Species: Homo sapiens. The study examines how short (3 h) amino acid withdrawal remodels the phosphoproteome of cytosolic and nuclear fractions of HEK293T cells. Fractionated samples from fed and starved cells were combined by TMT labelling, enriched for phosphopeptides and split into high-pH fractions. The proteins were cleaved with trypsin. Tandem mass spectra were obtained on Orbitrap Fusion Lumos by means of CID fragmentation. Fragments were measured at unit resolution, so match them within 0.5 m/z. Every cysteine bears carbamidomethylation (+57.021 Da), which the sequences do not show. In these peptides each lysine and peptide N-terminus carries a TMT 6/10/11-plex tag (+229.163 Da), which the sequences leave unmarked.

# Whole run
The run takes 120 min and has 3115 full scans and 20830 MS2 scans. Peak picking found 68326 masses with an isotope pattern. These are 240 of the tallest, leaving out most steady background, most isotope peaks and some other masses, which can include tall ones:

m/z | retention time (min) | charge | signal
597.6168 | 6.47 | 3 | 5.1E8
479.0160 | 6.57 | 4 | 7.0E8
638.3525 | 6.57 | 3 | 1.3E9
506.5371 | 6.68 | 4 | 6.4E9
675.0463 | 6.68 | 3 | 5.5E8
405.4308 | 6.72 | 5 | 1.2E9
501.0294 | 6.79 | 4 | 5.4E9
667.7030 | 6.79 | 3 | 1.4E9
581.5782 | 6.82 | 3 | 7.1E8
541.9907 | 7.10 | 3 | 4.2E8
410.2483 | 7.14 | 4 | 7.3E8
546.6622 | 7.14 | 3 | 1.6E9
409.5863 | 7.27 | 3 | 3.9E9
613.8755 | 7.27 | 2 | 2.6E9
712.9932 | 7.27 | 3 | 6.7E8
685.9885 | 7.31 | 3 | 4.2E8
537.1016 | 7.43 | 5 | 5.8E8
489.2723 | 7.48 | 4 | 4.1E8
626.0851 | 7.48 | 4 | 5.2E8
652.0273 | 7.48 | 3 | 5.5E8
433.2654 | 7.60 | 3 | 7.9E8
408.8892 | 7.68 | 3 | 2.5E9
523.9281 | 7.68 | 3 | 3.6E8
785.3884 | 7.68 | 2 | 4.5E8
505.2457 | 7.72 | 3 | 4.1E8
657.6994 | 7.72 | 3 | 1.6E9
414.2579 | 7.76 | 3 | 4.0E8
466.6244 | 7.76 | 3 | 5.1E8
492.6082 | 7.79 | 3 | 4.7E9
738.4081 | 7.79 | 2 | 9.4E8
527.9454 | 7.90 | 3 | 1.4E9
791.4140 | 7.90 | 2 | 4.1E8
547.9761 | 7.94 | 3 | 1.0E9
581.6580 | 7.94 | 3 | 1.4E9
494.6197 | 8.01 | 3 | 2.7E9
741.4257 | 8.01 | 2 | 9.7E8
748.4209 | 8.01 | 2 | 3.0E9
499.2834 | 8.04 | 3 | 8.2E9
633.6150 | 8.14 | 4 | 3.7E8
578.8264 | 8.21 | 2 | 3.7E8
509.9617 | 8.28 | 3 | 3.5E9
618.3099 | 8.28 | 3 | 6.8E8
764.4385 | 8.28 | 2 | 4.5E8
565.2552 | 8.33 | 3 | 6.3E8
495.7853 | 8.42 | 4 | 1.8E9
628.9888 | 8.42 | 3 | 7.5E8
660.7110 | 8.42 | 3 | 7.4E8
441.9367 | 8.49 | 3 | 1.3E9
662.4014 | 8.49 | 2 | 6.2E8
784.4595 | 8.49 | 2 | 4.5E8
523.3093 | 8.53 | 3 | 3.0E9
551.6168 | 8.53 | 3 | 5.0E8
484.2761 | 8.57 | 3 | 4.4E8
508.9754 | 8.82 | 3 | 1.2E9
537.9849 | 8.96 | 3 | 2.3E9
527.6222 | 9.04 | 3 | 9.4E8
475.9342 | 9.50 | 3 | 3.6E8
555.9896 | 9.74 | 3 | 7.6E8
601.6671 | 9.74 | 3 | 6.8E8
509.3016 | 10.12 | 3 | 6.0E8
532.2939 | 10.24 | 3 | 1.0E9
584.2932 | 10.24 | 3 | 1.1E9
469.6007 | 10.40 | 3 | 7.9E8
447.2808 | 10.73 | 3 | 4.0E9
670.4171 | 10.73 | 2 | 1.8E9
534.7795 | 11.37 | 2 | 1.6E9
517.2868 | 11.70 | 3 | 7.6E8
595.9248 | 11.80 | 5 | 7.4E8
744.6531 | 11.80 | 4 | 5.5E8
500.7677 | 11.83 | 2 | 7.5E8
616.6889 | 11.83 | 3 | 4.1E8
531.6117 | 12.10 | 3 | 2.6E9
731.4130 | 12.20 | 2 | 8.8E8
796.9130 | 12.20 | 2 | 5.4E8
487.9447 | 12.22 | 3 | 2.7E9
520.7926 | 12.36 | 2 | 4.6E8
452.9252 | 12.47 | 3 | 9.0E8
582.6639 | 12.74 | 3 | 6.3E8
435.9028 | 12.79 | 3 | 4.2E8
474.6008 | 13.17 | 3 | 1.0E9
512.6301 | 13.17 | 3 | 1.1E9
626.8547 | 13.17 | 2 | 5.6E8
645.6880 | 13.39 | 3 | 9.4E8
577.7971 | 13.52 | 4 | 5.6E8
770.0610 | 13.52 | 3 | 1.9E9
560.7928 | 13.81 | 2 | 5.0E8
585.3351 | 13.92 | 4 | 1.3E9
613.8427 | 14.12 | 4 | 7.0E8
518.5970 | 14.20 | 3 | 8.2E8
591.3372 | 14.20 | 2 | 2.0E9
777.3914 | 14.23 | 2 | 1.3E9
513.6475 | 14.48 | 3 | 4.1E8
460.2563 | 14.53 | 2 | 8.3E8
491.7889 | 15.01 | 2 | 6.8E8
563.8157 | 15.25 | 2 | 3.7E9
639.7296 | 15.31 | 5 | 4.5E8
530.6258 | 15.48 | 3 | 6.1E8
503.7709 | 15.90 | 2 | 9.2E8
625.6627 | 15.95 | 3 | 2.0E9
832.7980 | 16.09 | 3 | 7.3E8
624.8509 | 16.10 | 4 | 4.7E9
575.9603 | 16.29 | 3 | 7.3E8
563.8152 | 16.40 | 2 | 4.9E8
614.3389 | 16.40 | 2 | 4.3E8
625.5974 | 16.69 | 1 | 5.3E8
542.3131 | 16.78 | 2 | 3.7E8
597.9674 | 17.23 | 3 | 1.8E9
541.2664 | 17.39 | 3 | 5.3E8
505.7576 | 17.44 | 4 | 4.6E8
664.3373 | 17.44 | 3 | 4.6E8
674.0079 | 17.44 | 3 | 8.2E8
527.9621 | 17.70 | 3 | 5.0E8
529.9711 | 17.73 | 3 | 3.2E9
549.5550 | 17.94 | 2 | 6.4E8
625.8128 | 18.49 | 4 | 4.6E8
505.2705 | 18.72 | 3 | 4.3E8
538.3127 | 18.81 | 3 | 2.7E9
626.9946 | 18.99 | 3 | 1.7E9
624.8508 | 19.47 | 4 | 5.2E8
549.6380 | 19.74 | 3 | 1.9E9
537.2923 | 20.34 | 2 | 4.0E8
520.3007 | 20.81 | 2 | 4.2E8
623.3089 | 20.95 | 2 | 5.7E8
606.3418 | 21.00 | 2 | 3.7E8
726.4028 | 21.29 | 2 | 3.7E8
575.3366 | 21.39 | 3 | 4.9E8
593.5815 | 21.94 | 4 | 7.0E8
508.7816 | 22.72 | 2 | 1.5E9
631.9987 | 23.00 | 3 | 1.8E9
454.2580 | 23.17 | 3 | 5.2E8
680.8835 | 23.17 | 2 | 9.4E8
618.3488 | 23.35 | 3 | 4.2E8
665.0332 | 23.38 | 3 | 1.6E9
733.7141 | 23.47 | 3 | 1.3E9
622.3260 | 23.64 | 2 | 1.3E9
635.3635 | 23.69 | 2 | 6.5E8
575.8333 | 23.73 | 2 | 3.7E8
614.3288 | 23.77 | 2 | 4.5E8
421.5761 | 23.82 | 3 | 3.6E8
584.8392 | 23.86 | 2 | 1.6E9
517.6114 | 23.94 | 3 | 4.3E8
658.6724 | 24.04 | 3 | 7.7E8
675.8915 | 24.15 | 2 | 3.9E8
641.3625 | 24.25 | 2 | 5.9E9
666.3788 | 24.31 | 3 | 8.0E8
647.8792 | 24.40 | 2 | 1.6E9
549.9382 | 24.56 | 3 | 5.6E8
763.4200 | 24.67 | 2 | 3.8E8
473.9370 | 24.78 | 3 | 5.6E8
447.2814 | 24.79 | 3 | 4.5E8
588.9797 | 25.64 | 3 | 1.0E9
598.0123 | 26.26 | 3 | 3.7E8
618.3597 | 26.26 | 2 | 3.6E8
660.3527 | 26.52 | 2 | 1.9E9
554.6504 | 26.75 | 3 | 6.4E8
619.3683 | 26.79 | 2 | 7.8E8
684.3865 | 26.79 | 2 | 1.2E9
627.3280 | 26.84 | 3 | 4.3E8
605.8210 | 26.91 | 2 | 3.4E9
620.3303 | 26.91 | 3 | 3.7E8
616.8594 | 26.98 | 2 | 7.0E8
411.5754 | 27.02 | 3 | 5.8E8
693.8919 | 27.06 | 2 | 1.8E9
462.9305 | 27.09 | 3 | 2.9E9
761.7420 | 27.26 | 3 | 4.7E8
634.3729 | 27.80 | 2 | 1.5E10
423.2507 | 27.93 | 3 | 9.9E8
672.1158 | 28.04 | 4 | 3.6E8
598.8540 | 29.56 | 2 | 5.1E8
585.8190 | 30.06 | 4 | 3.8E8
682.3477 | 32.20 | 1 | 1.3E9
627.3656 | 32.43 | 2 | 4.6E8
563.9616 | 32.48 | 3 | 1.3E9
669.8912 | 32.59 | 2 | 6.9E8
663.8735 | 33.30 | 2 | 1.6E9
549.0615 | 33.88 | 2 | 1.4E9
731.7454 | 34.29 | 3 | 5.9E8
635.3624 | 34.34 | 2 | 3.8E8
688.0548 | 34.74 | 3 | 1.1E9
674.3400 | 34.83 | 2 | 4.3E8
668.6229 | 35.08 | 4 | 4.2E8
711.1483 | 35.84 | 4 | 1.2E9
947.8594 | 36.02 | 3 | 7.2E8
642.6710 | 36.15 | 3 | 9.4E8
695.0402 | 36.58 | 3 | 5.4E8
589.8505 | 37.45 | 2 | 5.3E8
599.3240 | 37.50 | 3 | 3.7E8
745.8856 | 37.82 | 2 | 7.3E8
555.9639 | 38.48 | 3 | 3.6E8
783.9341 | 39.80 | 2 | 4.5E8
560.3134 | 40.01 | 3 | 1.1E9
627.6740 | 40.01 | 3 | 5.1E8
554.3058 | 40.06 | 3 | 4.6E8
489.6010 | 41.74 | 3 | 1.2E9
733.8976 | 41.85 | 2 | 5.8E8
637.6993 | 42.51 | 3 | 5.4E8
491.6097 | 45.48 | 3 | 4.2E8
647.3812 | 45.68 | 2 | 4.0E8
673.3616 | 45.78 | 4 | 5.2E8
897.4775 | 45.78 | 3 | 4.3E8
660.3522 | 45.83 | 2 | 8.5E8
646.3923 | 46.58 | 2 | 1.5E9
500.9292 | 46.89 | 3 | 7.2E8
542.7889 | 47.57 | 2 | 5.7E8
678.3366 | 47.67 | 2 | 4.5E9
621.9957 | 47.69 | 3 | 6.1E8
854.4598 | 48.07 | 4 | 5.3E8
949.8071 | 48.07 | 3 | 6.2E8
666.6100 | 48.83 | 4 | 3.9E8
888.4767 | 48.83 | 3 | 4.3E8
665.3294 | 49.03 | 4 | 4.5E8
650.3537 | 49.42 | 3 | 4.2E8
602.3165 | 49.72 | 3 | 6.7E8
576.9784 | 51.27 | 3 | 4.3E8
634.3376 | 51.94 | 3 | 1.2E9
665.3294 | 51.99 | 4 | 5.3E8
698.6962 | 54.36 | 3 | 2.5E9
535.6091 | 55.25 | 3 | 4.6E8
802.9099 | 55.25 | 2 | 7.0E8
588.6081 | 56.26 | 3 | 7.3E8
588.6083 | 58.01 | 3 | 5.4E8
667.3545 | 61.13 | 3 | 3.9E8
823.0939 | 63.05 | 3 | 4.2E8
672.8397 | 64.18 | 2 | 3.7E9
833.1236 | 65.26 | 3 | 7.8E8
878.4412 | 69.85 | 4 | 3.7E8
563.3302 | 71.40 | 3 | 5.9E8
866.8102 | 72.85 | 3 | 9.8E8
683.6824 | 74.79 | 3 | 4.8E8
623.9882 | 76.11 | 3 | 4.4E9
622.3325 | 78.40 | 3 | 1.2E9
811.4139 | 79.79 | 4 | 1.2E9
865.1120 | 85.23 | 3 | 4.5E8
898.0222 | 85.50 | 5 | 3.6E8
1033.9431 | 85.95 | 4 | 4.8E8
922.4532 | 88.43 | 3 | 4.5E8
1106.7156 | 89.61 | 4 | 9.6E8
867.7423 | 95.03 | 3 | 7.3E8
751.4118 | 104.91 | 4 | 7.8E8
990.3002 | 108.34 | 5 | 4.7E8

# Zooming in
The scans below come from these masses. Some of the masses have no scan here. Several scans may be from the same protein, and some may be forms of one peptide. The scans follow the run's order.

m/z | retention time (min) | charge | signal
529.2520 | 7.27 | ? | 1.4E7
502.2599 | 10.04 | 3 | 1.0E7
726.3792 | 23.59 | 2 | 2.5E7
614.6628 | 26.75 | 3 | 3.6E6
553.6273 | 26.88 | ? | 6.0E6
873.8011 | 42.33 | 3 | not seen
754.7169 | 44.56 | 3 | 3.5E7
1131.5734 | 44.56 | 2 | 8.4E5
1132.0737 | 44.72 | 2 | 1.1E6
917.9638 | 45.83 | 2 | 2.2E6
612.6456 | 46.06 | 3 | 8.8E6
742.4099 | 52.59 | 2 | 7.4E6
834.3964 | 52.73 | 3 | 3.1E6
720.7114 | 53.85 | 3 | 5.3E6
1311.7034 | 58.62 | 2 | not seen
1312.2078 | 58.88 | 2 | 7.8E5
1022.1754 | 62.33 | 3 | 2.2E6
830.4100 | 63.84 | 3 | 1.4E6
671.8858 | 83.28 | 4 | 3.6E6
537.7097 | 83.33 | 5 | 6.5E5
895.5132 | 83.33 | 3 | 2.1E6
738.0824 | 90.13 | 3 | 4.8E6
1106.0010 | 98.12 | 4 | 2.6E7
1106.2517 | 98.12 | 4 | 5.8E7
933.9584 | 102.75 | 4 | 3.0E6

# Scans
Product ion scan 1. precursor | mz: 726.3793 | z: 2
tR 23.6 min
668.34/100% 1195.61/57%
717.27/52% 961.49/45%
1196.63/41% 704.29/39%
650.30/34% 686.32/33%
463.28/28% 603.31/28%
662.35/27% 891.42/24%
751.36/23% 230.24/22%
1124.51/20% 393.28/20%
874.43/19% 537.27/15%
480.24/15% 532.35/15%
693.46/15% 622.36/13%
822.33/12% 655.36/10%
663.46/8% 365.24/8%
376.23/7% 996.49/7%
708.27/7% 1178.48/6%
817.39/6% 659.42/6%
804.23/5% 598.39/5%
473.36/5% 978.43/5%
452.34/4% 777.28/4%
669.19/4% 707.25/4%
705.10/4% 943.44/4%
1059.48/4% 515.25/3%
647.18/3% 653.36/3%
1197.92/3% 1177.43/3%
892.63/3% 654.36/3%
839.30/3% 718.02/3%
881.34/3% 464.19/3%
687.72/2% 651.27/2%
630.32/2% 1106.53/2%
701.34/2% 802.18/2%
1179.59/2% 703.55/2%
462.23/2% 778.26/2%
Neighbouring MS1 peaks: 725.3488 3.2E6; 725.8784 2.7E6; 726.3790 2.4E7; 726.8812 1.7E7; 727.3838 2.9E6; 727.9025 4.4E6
Call: YSGLTAS(+79.97)SK, probability 90%; or YSGLTASS(+79.97)K, probability 5%
Protein: Uncharacterized protein KIAA1143 (KIAA1143, Q96AT1)
Peak assignments for the leading candidate:
376.23 y1
463.28 y2
630.32 y3
701.34 y4
1059.48 y8
393.28 b1
480.24 b2
537.27 b3
650.30 b4
751.36 b5
822.33 b6
532.35 y3-H3PO4
603.31 y4-H3PO4
704.29 y5-H3PO4
817.39 y6-H3PO4
874.43 y7-H3PO4
961.49 y8-H3PO4
462.23 b2-H2O
891.42 b7-H3PO4
978.43 b8-H3PO4
365.24 a1
452.34 a2
622.36 a4
717.27 precursor-H2O 2+
464.19 y2 isotope
651.27 b4 isotope
705.10 y5-H3PO4 isotope

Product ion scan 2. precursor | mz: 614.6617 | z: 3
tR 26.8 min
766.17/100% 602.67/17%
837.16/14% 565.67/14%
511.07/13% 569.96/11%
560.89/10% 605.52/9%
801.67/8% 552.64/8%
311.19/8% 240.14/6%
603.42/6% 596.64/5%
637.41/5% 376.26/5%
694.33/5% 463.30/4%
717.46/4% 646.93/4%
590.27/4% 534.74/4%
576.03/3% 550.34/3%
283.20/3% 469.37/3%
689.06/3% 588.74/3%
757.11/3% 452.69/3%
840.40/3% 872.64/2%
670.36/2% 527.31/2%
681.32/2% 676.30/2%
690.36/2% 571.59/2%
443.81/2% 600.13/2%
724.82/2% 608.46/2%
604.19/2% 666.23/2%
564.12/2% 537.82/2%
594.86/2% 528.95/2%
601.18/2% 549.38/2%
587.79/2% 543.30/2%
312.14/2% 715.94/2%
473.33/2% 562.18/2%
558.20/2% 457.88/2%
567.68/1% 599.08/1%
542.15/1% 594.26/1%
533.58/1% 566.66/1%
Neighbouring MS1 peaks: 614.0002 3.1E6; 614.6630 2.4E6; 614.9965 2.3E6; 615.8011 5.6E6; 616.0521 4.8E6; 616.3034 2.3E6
Call: QALQST(+79.97)PLGSSSK, probability 80%; or QALQS(+79.97)TPLGSSSK, probability 5%
Protein: Protein transport protein Sec16A (SEC16A, O15027)
Peak assignments for the leading candidate:
376.26 y1
463.30 y2
550.34 y3
637.41 y4
694.33 y5
452.69 y7 2+
670.36 b4
646.93 b10 2+
690.36 b11 2+
840.40 b6-H3PO4
469.37 b7-H3PO4 2+
565.67 b8-H2O 2+
681.32 b11-H2O 2+

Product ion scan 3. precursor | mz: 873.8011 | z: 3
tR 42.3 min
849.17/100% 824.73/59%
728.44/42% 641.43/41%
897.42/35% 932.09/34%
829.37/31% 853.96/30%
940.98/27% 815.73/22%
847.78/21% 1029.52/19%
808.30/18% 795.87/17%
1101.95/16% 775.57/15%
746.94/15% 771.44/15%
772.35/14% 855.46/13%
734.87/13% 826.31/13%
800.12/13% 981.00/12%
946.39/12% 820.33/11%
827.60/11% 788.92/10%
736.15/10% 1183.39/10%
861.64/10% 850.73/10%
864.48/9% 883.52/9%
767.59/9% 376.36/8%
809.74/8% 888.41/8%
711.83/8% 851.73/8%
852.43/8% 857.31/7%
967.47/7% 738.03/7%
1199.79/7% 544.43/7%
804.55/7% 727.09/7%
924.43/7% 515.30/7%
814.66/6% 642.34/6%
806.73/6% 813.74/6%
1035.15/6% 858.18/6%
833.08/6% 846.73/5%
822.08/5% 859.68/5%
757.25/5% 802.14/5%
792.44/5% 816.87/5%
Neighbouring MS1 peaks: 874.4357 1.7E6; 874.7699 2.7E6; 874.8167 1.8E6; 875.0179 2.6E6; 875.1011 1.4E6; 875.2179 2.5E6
Call: KVEVDGSLS(+79.97)DSHVSPPAK, probability 35%; or KVEVDGSLSDS(+79.97)HVSPPAK, probability 30%; or KVEVDGS(+79.97)LSDSHVSPPAK, probability 25%
Protein: ATPase family AAA domain-containing protein 2B (ATAD2B, Q9ULI0)
Peak assignments for the leading candidate:
376.36 y1
544.43 y3
641.43 y4
728.44 y5
827.60 y6
767.59 y12 2+
795.87 y13 2+
967.47 y16 2+
815.73 b3
515.30 b5 2+
946.39 b13 2+
746.94 y13-H3PO4 2+
804.55 y14-H3PO4 2+
736.15 b10-H3PO4 2+
940.98 b14-H3PO4 2+
981.00 b14-H2O 2+
897.42 b12 2+ or b13-H3PO4 2+
1029.52 b5 or b15-H2O 2+
642.34 y4 isotope
816.87 b3 isotope

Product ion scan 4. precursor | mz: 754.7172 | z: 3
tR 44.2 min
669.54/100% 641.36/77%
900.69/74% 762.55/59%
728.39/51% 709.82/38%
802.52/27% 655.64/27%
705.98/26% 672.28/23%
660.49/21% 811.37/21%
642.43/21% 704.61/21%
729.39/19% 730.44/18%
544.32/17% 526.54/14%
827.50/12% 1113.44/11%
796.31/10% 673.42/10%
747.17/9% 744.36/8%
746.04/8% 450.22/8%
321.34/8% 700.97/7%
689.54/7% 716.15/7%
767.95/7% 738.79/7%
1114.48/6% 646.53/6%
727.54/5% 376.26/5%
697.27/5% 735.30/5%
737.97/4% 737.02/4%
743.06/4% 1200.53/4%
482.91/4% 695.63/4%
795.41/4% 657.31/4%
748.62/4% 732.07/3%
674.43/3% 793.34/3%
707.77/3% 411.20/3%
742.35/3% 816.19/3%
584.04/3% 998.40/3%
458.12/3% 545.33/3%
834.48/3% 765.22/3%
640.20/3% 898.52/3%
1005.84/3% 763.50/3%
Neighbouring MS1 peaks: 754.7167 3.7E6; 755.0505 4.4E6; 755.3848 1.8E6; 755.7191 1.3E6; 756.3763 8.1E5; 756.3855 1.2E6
Call: VEVDGSLS(+79.97)DSHVSPPAK, probability 65%; or VEVDGS(+79.97)LSDSHVSPPAK, probability 25%; or VEVDGSLSDS(+79.97)HVSPPAK, probability 5%
Protein: ATPase family AAA domain-containing protein 2B (ATAD2B, Q9ULI0)
Peak assignments for the leading candidate:
376.26 y1
544.32 y3
641.36 y4
728.39 y5
827.50 y6
526.54 y8 2+
796.31 y13 2+
672.28 b4
747.17 y13-H3PO4 2+
998.40 b8-H3PO4
1113.44 b9-H3PO4
1200.53 b10-H3PO4
669.54 b11-H3PO4 2+
762.55 b13-H3PO4 2+
802.52 b13-H2O 2+
811.37 b13 2+ or b14-H3PO4 2+
545.33 y3 isotope
642.43 y4 isotope
673.42 b4 isotope
1114.48 b9-H3PO4 isotope

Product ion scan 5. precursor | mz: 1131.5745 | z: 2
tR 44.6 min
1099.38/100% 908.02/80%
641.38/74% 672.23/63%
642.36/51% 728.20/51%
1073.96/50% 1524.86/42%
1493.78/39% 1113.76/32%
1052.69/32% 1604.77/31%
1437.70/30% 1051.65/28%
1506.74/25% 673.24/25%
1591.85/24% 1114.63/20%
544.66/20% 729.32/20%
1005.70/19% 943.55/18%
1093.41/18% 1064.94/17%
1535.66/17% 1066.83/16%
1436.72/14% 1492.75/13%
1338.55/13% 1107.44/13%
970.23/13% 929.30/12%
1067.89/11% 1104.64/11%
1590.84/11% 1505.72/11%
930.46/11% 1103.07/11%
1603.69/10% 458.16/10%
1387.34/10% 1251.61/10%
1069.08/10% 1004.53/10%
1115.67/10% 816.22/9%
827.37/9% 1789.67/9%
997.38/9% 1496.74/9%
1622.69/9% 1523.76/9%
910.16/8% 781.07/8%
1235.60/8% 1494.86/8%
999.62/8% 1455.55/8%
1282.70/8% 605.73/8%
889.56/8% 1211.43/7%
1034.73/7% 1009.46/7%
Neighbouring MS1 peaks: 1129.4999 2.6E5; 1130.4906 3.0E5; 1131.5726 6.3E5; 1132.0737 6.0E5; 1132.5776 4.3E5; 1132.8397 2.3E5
Call: VEVDGSLS(+79.97)DSHVSPPAK, probability 75%; or VEVDGS(+79.97)LSDSHVSPPAK, probability 25%
Protein: ATPase family AAA domain-containing protein 2B (ATAD2B, Q9ULI0)
Peak assignments for the leading candidate:
641.38 y4
728.20 y5
827.37 y6
1051.65 y8
1590.84 y13
458.16 b2
672.23 b4
816.22 b6
929.30 b7
1211.43 b9
1034.73 y8-NH3
1235.60 y10-H3PO4
1492.75 y13-H3PO4
1436.72 b12-H3PO4
1523.76 b13-H3PO4
1603.69 b13-H2O
673.24 b4 isotope

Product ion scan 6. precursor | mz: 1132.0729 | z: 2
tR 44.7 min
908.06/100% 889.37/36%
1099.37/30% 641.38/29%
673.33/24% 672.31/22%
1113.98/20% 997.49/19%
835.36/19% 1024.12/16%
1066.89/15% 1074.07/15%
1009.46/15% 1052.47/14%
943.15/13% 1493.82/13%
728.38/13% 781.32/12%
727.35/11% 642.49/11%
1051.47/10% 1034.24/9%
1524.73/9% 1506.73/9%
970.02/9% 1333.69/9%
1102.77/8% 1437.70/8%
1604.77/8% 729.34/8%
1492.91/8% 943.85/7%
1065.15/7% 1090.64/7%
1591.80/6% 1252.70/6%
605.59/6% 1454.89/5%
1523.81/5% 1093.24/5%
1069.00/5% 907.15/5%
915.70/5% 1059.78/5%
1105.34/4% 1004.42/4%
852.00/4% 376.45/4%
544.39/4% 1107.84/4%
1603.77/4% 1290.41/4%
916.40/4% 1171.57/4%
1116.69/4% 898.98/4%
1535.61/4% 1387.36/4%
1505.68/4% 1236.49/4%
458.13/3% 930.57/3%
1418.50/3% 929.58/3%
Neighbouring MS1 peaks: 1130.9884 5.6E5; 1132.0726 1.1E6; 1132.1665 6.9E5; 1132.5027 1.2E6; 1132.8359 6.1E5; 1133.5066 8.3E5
Call: VEVDGSLS(+79.97)DSHVSPPAK with an M+1 precursor, probability 55%; or VEVDGSLSDSHVS(+79.97)PPAK with an M+1 precursor, probability 25%; or VEVDGS(+79.97)LSDSHVSPPAK with an M+1 precursor, probability 10%
Protein: ATPase family AAA domain-containing protein 2B (ATAD2B, Q9ULI0)
Peak assignments for the leading candidate:
376.45 y1
544.39 y3
641.38 y4
728.38 y5
1051.47 y8
1333.69 y10
458.13 b2
672.31 b4
929.58 b7
1492.91 y13-H3PO4
1523.81 b13-H3PO4
1603.77 b13-H2O
1506.73 a12
642.49 y4 isotope

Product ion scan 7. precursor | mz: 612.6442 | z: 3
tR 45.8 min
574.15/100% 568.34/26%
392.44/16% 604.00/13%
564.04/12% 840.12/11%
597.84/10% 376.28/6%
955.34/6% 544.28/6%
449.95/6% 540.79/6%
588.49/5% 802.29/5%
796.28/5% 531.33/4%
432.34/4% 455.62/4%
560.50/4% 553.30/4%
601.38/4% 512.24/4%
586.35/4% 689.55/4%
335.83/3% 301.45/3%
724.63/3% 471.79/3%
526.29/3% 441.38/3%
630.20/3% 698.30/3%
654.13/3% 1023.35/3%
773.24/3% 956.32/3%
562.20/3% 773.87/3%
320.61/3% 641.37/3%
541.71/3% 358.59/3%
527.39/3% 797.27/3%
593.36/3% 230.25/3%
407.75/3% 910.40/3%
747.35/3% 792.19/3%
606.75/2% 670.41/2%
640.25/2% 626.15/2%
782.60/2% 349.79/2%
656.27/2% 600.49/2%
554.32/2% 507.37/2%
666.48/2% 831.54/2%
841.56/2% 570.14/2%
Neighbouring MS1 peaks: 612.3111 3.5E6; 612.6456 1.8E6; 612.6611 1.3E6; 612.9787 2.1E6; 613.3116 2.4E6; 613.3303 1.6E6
Call: LPISSST(+79.97)SN(+0.98)LHVDR, probability 40%; or none of these, probability 60%
Protein: Tetratricopeptide repeat protein 7B (TTC7B, Q86TV6), if the peptide is right
Peak assignments:
526.29 y4
841.56 y7
747.35 y13 2+
553.30 b3
782.60 b13-H3PO4 2+

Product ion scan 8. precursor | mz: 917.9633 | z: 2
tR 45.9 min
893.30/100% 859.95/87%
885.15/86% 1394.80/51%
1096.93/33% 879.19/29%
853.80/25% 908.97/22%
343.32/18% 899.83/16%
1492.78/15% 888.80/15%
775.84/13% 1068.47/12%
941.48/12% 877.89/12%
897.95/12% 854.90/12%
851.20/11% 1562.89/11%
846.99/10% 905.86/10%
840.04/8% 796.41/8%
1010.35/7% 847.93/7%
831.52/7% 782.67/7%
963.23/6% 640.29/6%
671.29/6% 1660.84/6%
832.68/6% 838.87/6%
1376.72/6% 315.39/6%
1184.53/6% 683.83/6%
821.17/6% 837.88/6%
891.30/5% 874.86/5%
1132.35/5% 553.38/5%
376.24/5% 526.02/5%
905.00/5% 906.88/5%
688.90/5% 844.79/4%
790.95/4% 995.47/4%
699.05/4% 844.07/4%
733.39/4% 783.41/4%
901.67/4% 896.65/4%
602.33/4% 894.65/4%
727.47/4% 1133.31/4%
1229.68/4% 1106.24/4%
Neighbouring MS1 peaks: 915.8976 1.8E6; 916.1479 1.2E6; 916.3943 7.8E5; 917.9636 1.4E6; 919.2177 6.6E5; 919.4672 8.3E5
Call: LPISSS(+79.97)TSNLHVDR, probability 90%; or LPISS(+79.97)STSNLHVDR, probability 5%
Protein: Tetratricopeptide repeat protein 7B (TTC7B, Q86TV6)
Peak assignments for the leading candidate:
941.48 y8
1492.78 y13
343.32 b1
553.38 b3
640.29 b4
727.47 b5
894.65 b6
995.47 b7
1660.84 b13
1010.35 y9-H3PO4
1184.53 y11-H3PO4
1394.80 y13-H3PO4
796.41 b6-H3PO4
1562.89 b13-H3PO4
315.39 a1
908.97 precursor-H2O 2+

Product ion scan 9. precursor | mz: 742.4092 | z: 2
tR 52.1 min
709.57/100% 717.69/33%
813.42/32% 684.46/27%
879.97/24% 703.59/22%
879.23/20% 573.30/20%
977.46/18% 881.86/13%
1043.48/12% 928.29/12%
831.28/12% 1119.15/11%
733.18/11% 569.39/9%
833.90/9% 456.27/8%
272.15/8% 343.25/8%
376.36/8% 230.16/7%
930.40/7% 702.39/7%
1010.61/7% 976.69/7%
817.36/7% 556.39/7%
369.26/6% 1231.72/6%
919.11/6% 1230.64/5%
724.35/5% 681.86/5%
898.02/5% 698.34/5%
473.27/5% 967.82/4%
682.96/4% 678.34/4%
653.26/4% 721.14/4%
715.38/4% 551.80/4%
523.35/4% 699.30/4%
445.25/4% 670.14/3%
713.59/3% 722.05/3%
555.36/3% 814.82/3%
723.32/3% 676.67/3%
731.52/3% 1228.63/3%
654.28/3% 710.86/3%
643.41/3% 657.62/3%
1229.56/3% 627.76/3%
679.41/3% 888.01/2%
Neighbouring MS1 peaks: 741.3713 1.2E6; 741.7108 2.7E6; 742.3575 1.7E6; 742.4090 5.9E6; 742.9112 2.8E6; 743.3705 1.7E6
Call: ILLEDQS(+79.97)K, probability 95%
Protein: ATPase family AAA domain-containing protein 2B (ATAD2B, Q9ULI0)
Peak assignments:
376.36 y1
343.25 b1
456.27 b2
569.39 b3
698.34 b4
813.42 b5
445.25 y2-H3PO4
573.30 y3-H3PO4
653.26 y3-H2O
817.36 y5-H3PO4
930.40 y6-H3PO4
1043.48 y7-H3PO4
1010.61 b7-H3PO4
733.18 precursor-H2O 2+

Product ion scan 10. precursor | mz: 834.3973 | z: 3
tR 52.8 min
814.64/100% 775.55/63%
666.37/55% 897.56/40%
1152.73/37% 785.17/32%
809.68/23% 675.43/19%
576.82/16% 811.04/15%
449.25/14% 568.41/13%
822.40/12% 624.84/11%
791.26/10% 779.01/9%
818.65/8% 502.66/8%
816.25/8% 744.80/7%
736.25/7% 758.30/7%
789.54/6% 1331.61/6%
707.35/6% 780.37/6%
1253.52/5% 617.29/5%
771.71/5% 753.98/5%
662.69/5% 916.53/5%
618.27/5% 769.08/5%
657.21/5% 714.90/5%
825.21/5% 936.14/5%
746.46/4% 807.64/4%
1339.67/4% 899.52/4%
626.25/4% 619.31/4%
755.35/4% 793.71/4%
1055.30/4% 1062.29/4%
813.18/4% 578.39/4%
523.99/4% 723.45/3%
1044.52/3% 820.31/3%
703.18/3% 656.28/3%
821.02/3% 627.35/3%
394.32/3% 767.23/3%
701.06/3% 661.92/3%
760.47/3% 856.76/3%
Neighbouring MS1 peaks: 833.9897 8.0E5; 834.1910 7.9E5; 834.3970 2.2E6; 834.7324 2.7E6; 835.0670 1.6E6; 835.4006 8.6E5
Call: AHAS(+79.97)PFSGALTPSAPPGPEMNR, probability 80%; or AHASPFS(+79.97)GALTPSAPPGPEMNR, probability 10%
Protein: Protein transport protein Sec16A (SEC16A, O15027)
Peak assignments for the leading candidate:
703.18 y6
897.56 y8
449.25 y8 2+
1152.73 y11
576.82 y11 2+
1253.52 y12
791.26 y16 2+
624.84 b10 2+
578.39 b4-H3PO4
755.35 b5-H2O
822.40 b6-H3PO4
626.25 b11-H3PO4 2+
666.37 b11-H2O 2+
753.98 b14-H3PO4 2+
568.41 b9 2+ or y11-NH3 2+

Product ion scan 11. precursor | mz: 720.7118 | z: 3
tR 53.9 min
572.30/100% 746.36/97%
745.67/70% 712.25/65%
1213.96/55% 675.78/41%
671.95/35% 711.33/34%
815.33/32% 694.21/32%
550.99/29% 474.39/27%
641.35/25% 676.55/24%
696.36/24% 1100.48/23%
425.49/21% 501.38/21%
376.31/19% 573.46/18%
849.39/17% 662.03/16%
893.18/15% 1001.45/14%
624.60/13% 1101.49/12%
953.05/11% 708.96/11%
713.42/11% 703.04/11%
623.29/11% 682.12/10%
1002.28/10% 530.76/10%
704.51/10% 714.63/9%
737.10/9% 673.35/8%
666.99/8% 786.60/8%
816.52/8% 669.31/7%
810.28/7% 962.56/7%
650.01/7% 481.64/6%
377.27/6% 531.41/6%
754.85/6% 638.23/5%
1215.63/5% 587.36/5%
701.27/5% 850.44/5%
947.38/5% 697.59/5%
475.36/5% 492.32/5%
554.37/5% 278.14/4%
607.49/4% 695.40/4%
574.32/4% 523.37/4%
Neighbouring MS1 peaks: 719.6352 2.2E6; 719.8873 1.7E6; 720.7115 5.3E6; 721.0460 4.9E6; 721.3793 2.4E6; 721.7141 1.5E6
Call: GSPSQEWVIHAS(+79.97)PVK, probability 99%
Protein: Kinesin-like protein KIF24 (KIF24, Q5T7B8)
Peak assignments:
376.31 y1
572.30 y3
810.28 y5
947.38 y6
474.39 y6 2+
530.76 y7 2+
673.35 y9 2+
815.33 b6
1001.45 b7
501.38 b7 2+
1100.48 b8
550.99 b8 2+
607.49 b9 2+
675.78 b10 2+
711.33 b11 2+
893.18 b14 2+
554.37 y3-H2O
641.35 y4-H3PO4
849.39 y6-H3PO4
425.49 y6-H3PO4 2+
962.56 y7-H3PO4
669.31 b5-NH3
666.99 b10-H2O 2+
746.36 b12-H3PO4 2+
377.27 y1 isotope
573.46 y3 isotope
816.52 b6 isotope
850.44 y6-H3PO4 isotope
1002.28 b7 isotope
1101.49 b8 isotope

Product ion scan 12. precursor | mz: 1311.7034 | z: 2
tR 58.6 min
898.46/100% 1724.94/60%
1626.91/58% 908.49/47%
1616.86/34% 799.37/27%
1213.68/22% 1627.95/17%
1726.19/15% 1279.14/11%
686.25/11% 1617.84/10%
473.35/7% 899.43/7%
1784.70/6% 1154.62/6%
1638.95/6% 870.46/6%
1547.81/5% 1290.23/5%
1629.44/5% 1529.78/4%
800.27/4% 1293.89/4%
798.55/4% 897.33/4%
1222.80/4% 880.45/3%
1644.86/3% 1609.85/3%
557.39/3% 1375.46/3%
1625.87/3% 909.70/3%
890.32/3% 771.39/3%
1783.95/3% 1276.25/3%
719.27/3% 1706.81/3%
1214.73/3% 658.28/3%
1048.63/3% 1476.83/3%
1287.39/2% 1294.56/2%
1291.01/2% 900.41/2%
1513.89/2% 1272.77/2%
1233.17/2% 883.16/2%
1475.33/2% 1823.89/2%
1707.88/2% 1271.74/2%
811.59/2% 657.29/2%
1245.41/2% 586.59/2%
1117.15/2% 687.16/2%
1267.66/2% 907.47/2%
Call: AQQELVPPQQQAS(+79.97)PPQLPK, probability 99%
Protein: Protein transport protein Sec16A (SEC16A, O15027)
Peak assignments:
473.35 y2
811.59 y5
908.49 y6
1724.94 y13
1823.89 y14
557.39 b3
686.25 b4
799.37 b5
898.46 b6
1476.83 b11
1547.81 b12
1048.63 y8-H3PO4
1609.85 y12-H2O
1626.91 y13-H3PO4
1706.81 y13-H2O
1726.19 y14-H3PO4
880.45 b6-H2O
1616.86 b13-H3PO4
658.28 a4
771.39 a5
870.46 a6
1783.95 a14
687.16 b4 isotope
800.27 b5 isotope
899.43 b6 isotope
1617.84 b13-H3PO4 isotope

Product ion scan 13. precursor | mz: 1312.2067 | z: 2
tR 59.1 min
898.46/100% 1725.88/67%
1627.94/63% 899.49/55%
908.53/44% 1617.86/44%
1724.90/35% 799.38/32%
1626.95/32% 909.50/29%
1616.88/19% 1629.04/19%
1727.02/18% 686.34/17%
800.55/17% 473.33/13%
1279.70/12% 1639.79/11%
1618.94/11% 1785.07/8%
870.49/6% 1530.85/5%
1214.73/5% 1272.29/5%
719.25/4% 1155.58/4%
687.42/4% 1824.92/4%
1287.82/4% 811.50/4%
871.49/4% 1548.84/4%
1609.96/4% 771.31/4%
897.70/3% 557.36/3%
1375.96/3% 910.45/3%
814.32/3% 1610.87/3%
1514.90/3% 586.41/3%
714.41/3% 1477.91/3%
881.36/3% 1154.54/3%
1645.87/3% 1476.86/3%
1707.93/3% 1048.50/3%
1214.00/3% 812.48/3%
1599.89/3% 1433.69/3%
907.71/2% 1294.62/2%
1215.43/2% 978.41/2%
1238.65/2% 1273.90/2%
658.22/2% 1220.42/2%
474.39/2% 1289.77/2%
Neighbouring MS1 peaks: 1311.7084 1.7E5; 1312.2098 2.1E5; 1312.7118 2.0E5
Call: AQQELVPPQQQAS(+79.97)PPQLPK with an M+1 precursor, probability 30%; or AQQELVPPQQQ(+0.98)AS(+79.97)PPQLPK, probability 30%; or AQQELVPPQQ(+0.98)QAS(+79.97)PPQLPK, probability 25%; or AQQELVPPQ(+0.98)QQAS(+79.97)PPQLPK, probability 10%
Protein: Protein transport protein Sec16A (SEC16A, O15027)
Peak assignments for the leading candidate:
473.33 y2
586.41 y3
714.41 y4
811.50 y5
908.53 y6
1627.94 y12
1724.90 y13
557.36 b3
686.34 b4
799.38 b5
898.46 b6
1476.86 b11
1609.96 y12-H2O
1626.95 y13-H3PO4
1707.93 y13-NH3
1725.88 y14-H3PO4
881.36 b6-NH3
978.41 b7-NH3
1616.88 b13-H3PO4
870.49 a6
474.39 y2 isotope
687.42 b4 isotope
800.55 b5 isotope
899.49 b6 isotope
909.50 y6 isotope
1477.91 b11 isotope
1629.04 y12 isotope
1727.02 y14-H3PO4 isotope

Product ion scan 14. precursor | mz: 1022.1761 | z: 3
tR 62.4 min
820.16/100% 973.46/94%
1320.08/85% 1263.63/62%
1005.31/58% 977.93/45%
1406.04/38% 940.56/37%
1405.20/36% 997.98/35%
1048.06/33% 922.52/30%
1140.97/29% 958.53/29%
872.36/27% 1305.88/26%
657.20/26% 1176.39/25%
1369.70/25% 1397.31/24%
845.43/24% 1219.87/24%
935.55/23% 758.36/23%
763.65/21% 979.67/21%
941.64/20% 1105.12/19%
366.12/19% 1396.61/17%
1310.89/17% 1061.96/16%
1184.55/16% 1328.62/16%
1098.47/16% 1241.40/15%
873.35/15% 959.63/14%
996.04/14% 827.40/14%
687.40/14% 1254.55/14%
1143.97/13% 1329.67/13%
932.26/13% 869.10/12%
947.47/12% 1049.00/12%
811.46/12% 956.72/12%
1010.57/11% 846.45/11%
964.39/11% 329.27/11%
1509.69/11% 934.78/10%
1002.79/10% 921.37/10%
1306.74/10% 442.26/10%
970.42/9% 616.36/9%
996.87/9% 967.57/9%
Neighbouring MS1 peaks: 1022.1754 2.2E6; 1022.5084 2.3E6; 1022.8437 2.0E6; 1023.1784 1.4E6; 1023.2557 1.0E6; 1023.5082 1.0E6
Call: VLSSAASLPGSELPSSRPEGSQGGELS(+79.97)R, probability 85%; or VLSSAASLPGSELPSSRPEGS(+79.97)QGGELSR, probability 15%
Protein: Protein transport protein Sec16A (SEC16A, O15027)
Peak assignments for the leading candidate:
970.42 y9
869.10 y16 2+
1005.31 y19 2+
329.27 b1
442.26 b2
616.36 b4
687.40 b5
758.36 b6
845.43 b7
958.53 b8
1328.62 b12
1048.06 b19 2+
1184.55 b22 2+
1241.40 b24 2+
1305.88 b25 2+
872.36 y9-H3PO4
1098.47 y11-H3PO4
1254.55 y12-H3PO4
820.16 y16-H3PO4 2+
1105.12 y22-H3PO4 2+
1320.08 y27-H3PO4 2+
827.40 b7-H2O
940.56 b8-H2O
1396.61 b27-H3PO4 2+
846.45 b7 isotope
873.35 y9-H3PO4 isotope
941.64 b8-H2O isotope
959.63 b8 isotope
1329.67 b12 isotope

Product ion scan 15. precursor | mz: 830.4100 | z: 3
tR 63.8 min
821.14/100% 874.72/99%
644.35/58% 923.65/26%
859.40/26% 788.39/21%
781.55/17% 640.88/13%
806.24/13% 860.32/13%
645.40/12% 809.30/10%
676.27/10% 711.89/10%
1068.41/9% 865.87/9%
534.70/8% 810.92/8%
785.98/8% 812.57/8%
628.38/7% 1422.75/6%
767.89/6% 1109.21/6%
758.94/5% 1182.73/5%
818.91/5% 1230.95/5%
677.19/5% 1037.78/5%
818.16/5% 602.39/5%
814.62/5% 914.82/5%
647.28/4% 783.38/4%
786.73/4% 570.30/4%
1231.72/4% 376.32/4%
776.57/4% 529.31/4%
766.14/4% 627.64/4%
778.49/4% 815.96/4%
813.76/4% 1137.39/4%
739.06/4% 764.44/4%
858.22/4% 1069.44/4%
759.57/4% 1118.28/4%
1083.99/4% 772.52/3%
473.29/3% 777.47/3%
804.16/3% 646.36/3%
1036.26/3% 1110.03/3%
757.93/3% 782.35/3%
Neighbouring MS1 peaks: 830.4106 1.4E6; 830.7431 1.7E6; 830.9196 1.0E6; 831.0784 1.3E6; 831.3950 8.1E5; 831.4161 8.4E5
Call: SVIDLRPEDVVHES(+79.97)GSLGDR, probability 80%; or SVIDLRPEDVVHESGS(+79.97)LGDR, probability 15%
Protein: Synaptotagmin-like protein 4 (SYTL4, Q96C24)
Peak assignments for the leading candidate:
676.27 y12 2+
923.65 y16 2+
644.35 b4
818.16 y15-H3PO4 2+
874.72 y16-H3PO4 2+
1109.21 b19-H3PO4 2+
645.40 b4 isotope

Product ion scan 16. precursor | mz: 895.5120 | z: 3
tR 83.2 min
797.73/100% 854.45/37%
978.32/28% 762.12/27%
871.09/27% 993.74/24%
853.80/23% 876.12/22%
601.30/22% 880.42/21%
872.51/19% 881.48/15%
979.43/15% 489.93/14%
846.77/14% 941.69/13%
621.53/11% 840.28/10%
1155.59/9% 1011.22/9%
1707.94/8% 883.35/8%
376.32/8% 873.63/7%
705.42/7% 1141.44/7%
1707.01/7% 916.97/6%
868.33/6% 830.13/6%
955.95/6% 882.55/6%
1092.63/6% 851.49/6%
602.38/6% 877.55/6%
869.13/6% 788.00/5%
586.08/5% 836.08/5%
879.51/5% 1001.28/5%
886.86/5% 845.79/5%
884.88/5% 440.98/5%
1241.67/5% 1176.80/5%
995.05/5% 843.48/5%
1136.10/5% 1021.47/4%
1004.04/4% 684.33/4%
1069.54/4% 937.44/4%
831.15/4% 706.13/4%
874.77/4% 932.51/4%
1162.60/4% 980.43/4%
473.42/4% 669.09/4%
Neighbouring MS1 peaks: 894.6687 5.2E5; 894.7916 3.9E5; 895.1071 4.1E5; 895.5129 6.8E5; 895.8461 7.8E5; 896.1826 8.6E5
Call: DKLEPEAPALALPVT(+79.97)PQK, probability 99%
Protein: RNA polymerase II-associated protein 1 (RPAP1, Q9BWH6)
Peak assignments:
376.32 y1
601.30 y3
978.32 y6
489.93 y6 2+
1162.60 y8
871.09 y14 2+
1241.67 b7
621.53 b7 2+
705.42 b9 2+
762.12 b10 2+
797.73 b11 2+
1707.01 b12
854.45 b12 2+
1155.59 b17 2+
880.42 y6-H3PO4
993.74 b15-H3PO4 2+ or y7-H3PO4
602.38 y3 isotope
979.43 y6 isotope
1707.94 b12 isotope

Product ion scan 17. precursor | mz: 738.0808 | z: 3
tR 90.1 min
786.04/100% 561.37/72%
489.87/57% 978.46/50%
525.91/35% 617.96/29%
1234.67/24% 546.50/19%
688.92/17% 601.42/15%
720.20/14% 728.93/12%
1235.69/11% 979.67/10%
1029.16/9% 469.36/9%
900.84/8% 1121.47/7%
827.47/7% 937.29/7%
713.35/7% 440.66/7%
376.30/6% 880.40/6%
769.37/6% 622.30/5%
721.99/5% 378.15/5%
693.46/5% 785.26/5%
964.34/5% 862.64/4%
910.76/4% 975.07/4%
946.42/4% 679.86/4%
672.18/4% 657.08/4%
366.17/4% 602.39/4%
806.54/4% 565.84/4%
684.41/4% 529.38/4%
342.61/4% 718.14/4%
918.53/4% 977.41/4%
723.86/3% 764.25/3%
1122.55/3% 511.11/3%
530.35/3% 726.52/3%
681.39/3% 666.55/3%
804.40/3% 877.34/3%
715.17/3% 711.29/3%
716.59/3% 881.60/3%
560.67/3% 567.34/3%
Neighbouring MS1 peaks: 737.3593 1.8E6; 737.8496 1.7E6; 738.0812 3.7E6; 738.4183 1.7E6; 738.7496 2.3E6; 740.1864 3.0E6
Compared with scan 16, the neutral mass is about 472.29 Da lighter. Recurring here: that scan's y1, y3, y6 and y6 2+. Moved by the same mass, divided by the ion's charge: scan 16's b7 to 769.37 (b5 here), b9 2+ to 469.36 (b7 2+ here), b10 2+ to 525.91 (b8 2+ here), b11 2+ to 561.37 (b9 2+ here), b12 to 1234.67 (b10 here).
Call: LEPEAPALALPVT(+79.97)PQK, probability 99%
Protein: RNA polymerase II-associated protein 1 (RPAP1, Q9BWH6)
Peak assignments:
376.30 y1
601.42 y3
978.46 y6
489.87 y6 2+
546.50 y7 2+
769.37 b5
469.36 b7 2+
525.91 b8 2+
1121.47 b9
561.37 b9 2+
1234.67 b10
617.96 b10 2+
684.41 y4-H3PO4
880.40 y6-H3PO4
602.39 y3 isotope
1122.55 b9 isotope
1235.69 b10 isotope

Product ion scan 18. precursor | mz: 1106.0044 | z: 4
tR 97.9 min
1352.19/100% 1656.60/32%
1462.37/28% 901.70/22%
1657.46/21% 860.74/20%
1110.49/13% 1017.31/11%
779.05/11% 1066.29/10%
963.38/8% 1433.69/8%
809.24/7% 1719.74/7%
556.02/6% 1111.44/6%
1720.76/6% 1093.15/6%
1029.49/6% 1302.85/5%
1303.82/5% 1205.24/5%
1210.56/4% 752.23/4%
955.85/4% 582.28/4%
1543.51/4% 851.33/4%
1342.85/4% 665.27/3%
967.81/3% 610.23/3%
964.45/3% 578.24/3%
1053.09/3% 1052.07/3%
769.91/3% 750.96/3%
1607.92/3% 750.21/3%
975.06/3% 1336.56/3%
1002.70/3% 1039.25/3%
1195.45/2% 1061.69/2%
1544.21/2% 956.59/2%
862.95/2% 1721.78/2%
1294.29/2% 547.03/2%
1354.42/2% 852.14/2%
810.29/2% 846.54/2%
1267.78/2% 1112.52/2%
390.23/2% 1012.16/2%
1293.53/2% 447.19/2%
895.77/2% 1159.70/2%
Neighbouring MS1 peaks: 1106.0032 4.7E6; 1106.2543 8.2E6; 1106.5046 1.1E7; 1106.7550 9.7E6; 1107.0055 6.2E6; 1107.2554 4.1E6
Call: SNFSSGPGFPEYGYPADTVWPAMEQVSSRPT(+79.97)S(+79.97)PEK, probability 35%; or SNFSSGPGFPEYGYPADTVWPAMEQVS(+79.97)SRPTS(+79.97)PEK, probability 30%; or SNFSSGPGFPEYGYPADTVWPAMEQVSS(+79.97)RPTS(+79.97)PEK, probability 10%; or none of these, probability 25%
Protein: Protein transport protein Sec16A (SEC16A, O15027), if the peptide is right
Peak assignments for the leading candidate:
1017.31 y15 2+
901.70 y21 3+
1656.60 y26 2+
578.24 b3
665.27 b4
809.24 b6
963.38 b8
1110.49 b9
1336.56 b11
779.05 b13 2+
1719.74 b14
860.74 b14 2+
1066.29 y25-H2O 3+
810.29 b6 isotope
964.45 b8 isotope
1111.44 b9 isotope

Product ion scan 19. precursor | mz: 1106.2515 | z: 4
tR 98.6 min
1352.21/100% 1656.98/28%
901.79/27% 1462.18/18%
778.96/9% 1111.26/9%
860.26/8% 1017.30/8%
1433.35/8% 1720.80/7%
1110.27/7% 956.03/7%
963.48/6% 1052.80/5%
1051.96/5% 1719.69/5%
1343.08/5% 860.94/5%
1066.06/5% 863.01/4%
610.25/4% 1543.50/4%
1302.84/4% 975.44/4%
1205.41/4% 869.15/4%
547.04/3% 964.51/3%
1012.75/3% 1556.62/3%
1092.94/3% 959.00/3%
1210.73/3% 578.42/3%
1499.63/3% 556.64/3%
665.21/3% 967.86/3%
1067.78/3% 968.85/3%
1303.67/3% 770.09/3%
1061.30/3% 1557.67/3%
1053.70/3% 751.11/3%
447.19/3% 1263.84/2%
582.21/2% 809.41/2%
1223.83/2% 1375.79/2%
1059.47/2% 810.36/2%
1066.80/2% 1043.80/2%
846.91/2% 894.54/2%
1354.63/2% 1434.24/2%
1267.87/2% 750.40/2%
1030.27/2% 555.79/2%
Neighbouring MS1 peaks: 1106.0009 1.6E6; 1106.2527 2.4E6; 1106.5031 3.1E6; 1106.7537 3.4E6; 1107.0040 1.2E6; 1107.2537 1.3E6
Call: SNFSSGPGFPEYGYPADTVWPAMEQVS(+79.97)SRPTS(+79.97)PEK with an M+1 precursor, probability 30%; or SNFSSGPGFPEYGYPADTVWPAMEQ(+0.98)VSSRPT(+79.97)S(+79.97)PEK, probability 25%; or SNFSSGPGFPEYGYPADTVWPAMEQVSS(+79.97)RPTS(+79.97)PEK with an M+1 precursor, probability 15%; or SNFSSGPGFPEYGYPADTVWPAMEQVSSRPT(+79.97)S(+79.97)PEK with an M+1 precursor, probability 10%; or none of these, probability 20%
Protein: Protein transport protein Sec16A (SEC16A, O15027), if the peptide is right
Peak assignments for the leading candidate:
1017.30 y15 2+
901.79 y21 3+
1433.35 y22 2+
578.42 b3
665.21 b4
809.41 b6
963.48 b8
1499.63 b12
1556.62 b13
778.96 b13 2+
1719.69 b14
860.26 b14 2+
967.86 y15-H3PO4 2+
964.51 b8 isotope
1557.67 b13 isotope

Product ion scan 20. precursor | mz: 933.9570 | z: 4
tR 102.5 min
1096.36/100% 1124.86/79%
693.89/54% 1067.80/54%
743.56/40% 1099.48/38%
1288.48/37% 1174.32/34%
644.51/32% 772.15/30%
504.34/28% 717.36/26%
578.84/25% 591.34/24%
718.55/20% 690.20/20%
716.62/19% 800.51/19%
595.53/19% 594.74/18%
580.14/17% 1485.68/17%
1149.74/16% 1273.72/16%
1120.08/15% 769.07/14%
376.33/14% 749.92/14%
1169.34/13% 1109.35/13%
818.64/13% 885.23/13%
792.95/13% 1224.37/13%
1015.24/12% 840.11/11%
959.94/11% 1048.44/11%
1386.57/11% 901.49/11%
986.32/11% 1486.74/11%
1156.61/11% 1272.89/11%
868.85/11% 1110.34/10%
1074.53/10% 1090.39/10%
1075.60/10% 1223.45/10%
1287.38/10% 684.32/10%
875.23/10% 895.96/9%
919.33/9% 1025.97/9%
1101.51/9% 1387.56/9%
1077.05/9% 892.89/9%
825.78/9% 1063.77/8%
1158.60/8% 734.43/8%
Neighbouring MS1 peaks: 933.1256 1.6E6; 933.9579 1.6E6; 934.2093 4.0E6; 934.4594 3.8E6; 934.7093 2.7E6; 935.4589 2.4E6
Call: SLS(+79.97)EMEIGMVVGGPEASAAATGGYGPVSGAVSGAK, probability 55%; or S(+79.97)LSEMEIGMVVGGPEASAAATGGYGPVSGAVSGAK, probability 45%
Protein: Serum response factor (SRF, P11831)
Peak assignments for the leading candidate:
376.33 y1
504.34 y3
591.34 y4
1101.51 y10
1158.60 y11
769.07 y15 2+
840.11 y17 2+
1067.80 y22 2+
1096.36 y23 2+
1124.86 y24 2+
1174.32 y25 2+
986.32 b6
1099.48 b7
1156.61 b8
644.51 b9 2+
1386.57 b10
693.89 b10 2+
1485.68 b11
743.56 b11 2+
1063.77 b19 2+
1149.74 b21 2+
800.51 y7-H2O or b13 2+
1387.56 b10 isotope

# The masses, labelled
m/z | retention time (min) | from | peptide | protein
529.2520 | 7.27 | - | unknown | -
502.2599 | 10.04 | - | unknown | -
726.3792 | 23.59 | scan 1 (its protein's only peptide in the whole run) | YSGLTAS(+79.97)SK (site uncertain) | KIAA1143 (rests on one peptide)
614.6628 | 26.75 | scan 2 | QALQST(+79.97)PLGSSSK (site uncertain) | SEC16A
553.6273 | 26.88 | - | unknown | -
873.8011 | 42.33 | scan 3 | KVEVDGSLS(+79.97)DSHVSPPAK (site uncertain) | ATAD2B
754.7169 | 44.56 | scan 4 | VEVDGSLS(+79.97)DSHVSPPAK (site uncertain) | ATAD2B
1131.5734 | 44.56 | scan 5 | VEVDGSLS(+79.97)DSHVSPPAK (site uncertain) | ATAD2B
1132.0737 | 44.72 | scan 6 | VEVDGSLS(+79.97)DSHVSPPAK with an M+1 precursor (site uncertain) | ATAD2B
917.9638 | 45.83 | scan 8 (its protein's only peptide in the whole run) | LPISSS(+79.97)TSNLHVDR (site uncertain) | TTC7B (rests on one peptide)
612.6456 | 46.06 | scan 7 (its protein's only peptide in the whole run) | LPISSST(+79.97)SN(+0.98)LHVDR (only a guess) | TTC7B, if the peptide is right (rests on one peptide)
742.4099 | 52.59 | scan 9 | ILLEDQS(+79.97)K | ATAD2B
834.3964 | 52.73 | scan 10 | AHAS(+79.97)PFSGALTPSAPPGPEMNR (site uncertain) | SEC16A
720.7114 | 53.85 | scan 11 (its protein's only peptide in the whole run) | GSPSQEWVIHAS(+79.97)PVK | KIF24 (rests on one peptide)
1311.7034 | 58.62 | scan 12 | AQQELVPPQQQAS(+79.97)PPQLPK | SEC16A
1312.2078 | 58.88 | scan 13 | AQQELVPPQQQAS(+79.97)PPQLPK with an M+1 precursor (uncertain) | SEC16A
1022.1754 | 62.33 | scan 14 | VLSSAASLPGSELPSSRPEGSQGGELS(+79.97)R (site uncertain) | SEC16A
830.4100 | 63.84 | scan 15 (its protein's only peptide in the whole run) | SVIDLRPEDVVHES(+79.97)GSLGDR (site uncertain) | SYTL4 (rests on one peptide)
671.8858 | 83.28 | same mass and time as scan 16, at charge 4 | DKLEPEAPALALPVT(+79.97)PQK | RPAP1
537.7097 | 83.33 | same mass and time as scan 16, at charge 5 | DKLEPEAPALALPVT(+79.97)PQK | RPAP1
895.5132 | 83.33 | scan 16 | DKLEPEAPALALPVT(+79.97)PQK | RPAP1
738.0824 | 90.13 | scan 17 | LEPEAPALALPVT(+79.97)PQK | RPAP1
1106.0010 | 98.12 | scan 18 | SNFSSGPGFPEYGYPADTVWPAMEQVSSRPT(+79.97)S(+79.97)PEK (only a guess) | SEC16A, if the peptide is right
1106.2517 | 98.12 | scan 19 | SNFSSGPGFPEYGYPADTVWPAMEQVS(+79.97)SRPTS(+79.97)PEK with an M+1 precursor (only a guess) | SEC16A, if the peptide is right
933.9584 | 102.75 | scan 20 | SLS(+79.97)EMEIGMVVGGPEASAAATGGYGPVSGAVSGAK (site uncertain) | SRF

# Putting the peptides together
- Scans 2, 10, 12, 13 and 14: 4 peptides of Protein transport protein Sec16A (SEC16A, O15027). These scans cover residues 60-72, 119-140, 1057-1075 and 2265-2292 of its 2357 residues. Scans 18 and 19 may belong here too.
- Scans 3, 4, 5, 6 and 9: 3 peptides of ATPase family AAA domain-containing protein 2B (ATAD2B, Q9ULI0). These scans cover residues 73-90 and 1308-1315 of its 1458 residues.
- Scans 16 and 17: 2 peptides of RNA polymerase II-associated protein 1 (RPAP1, Q9BWH6). These scans cover residues 307-324 of its 1393 residues.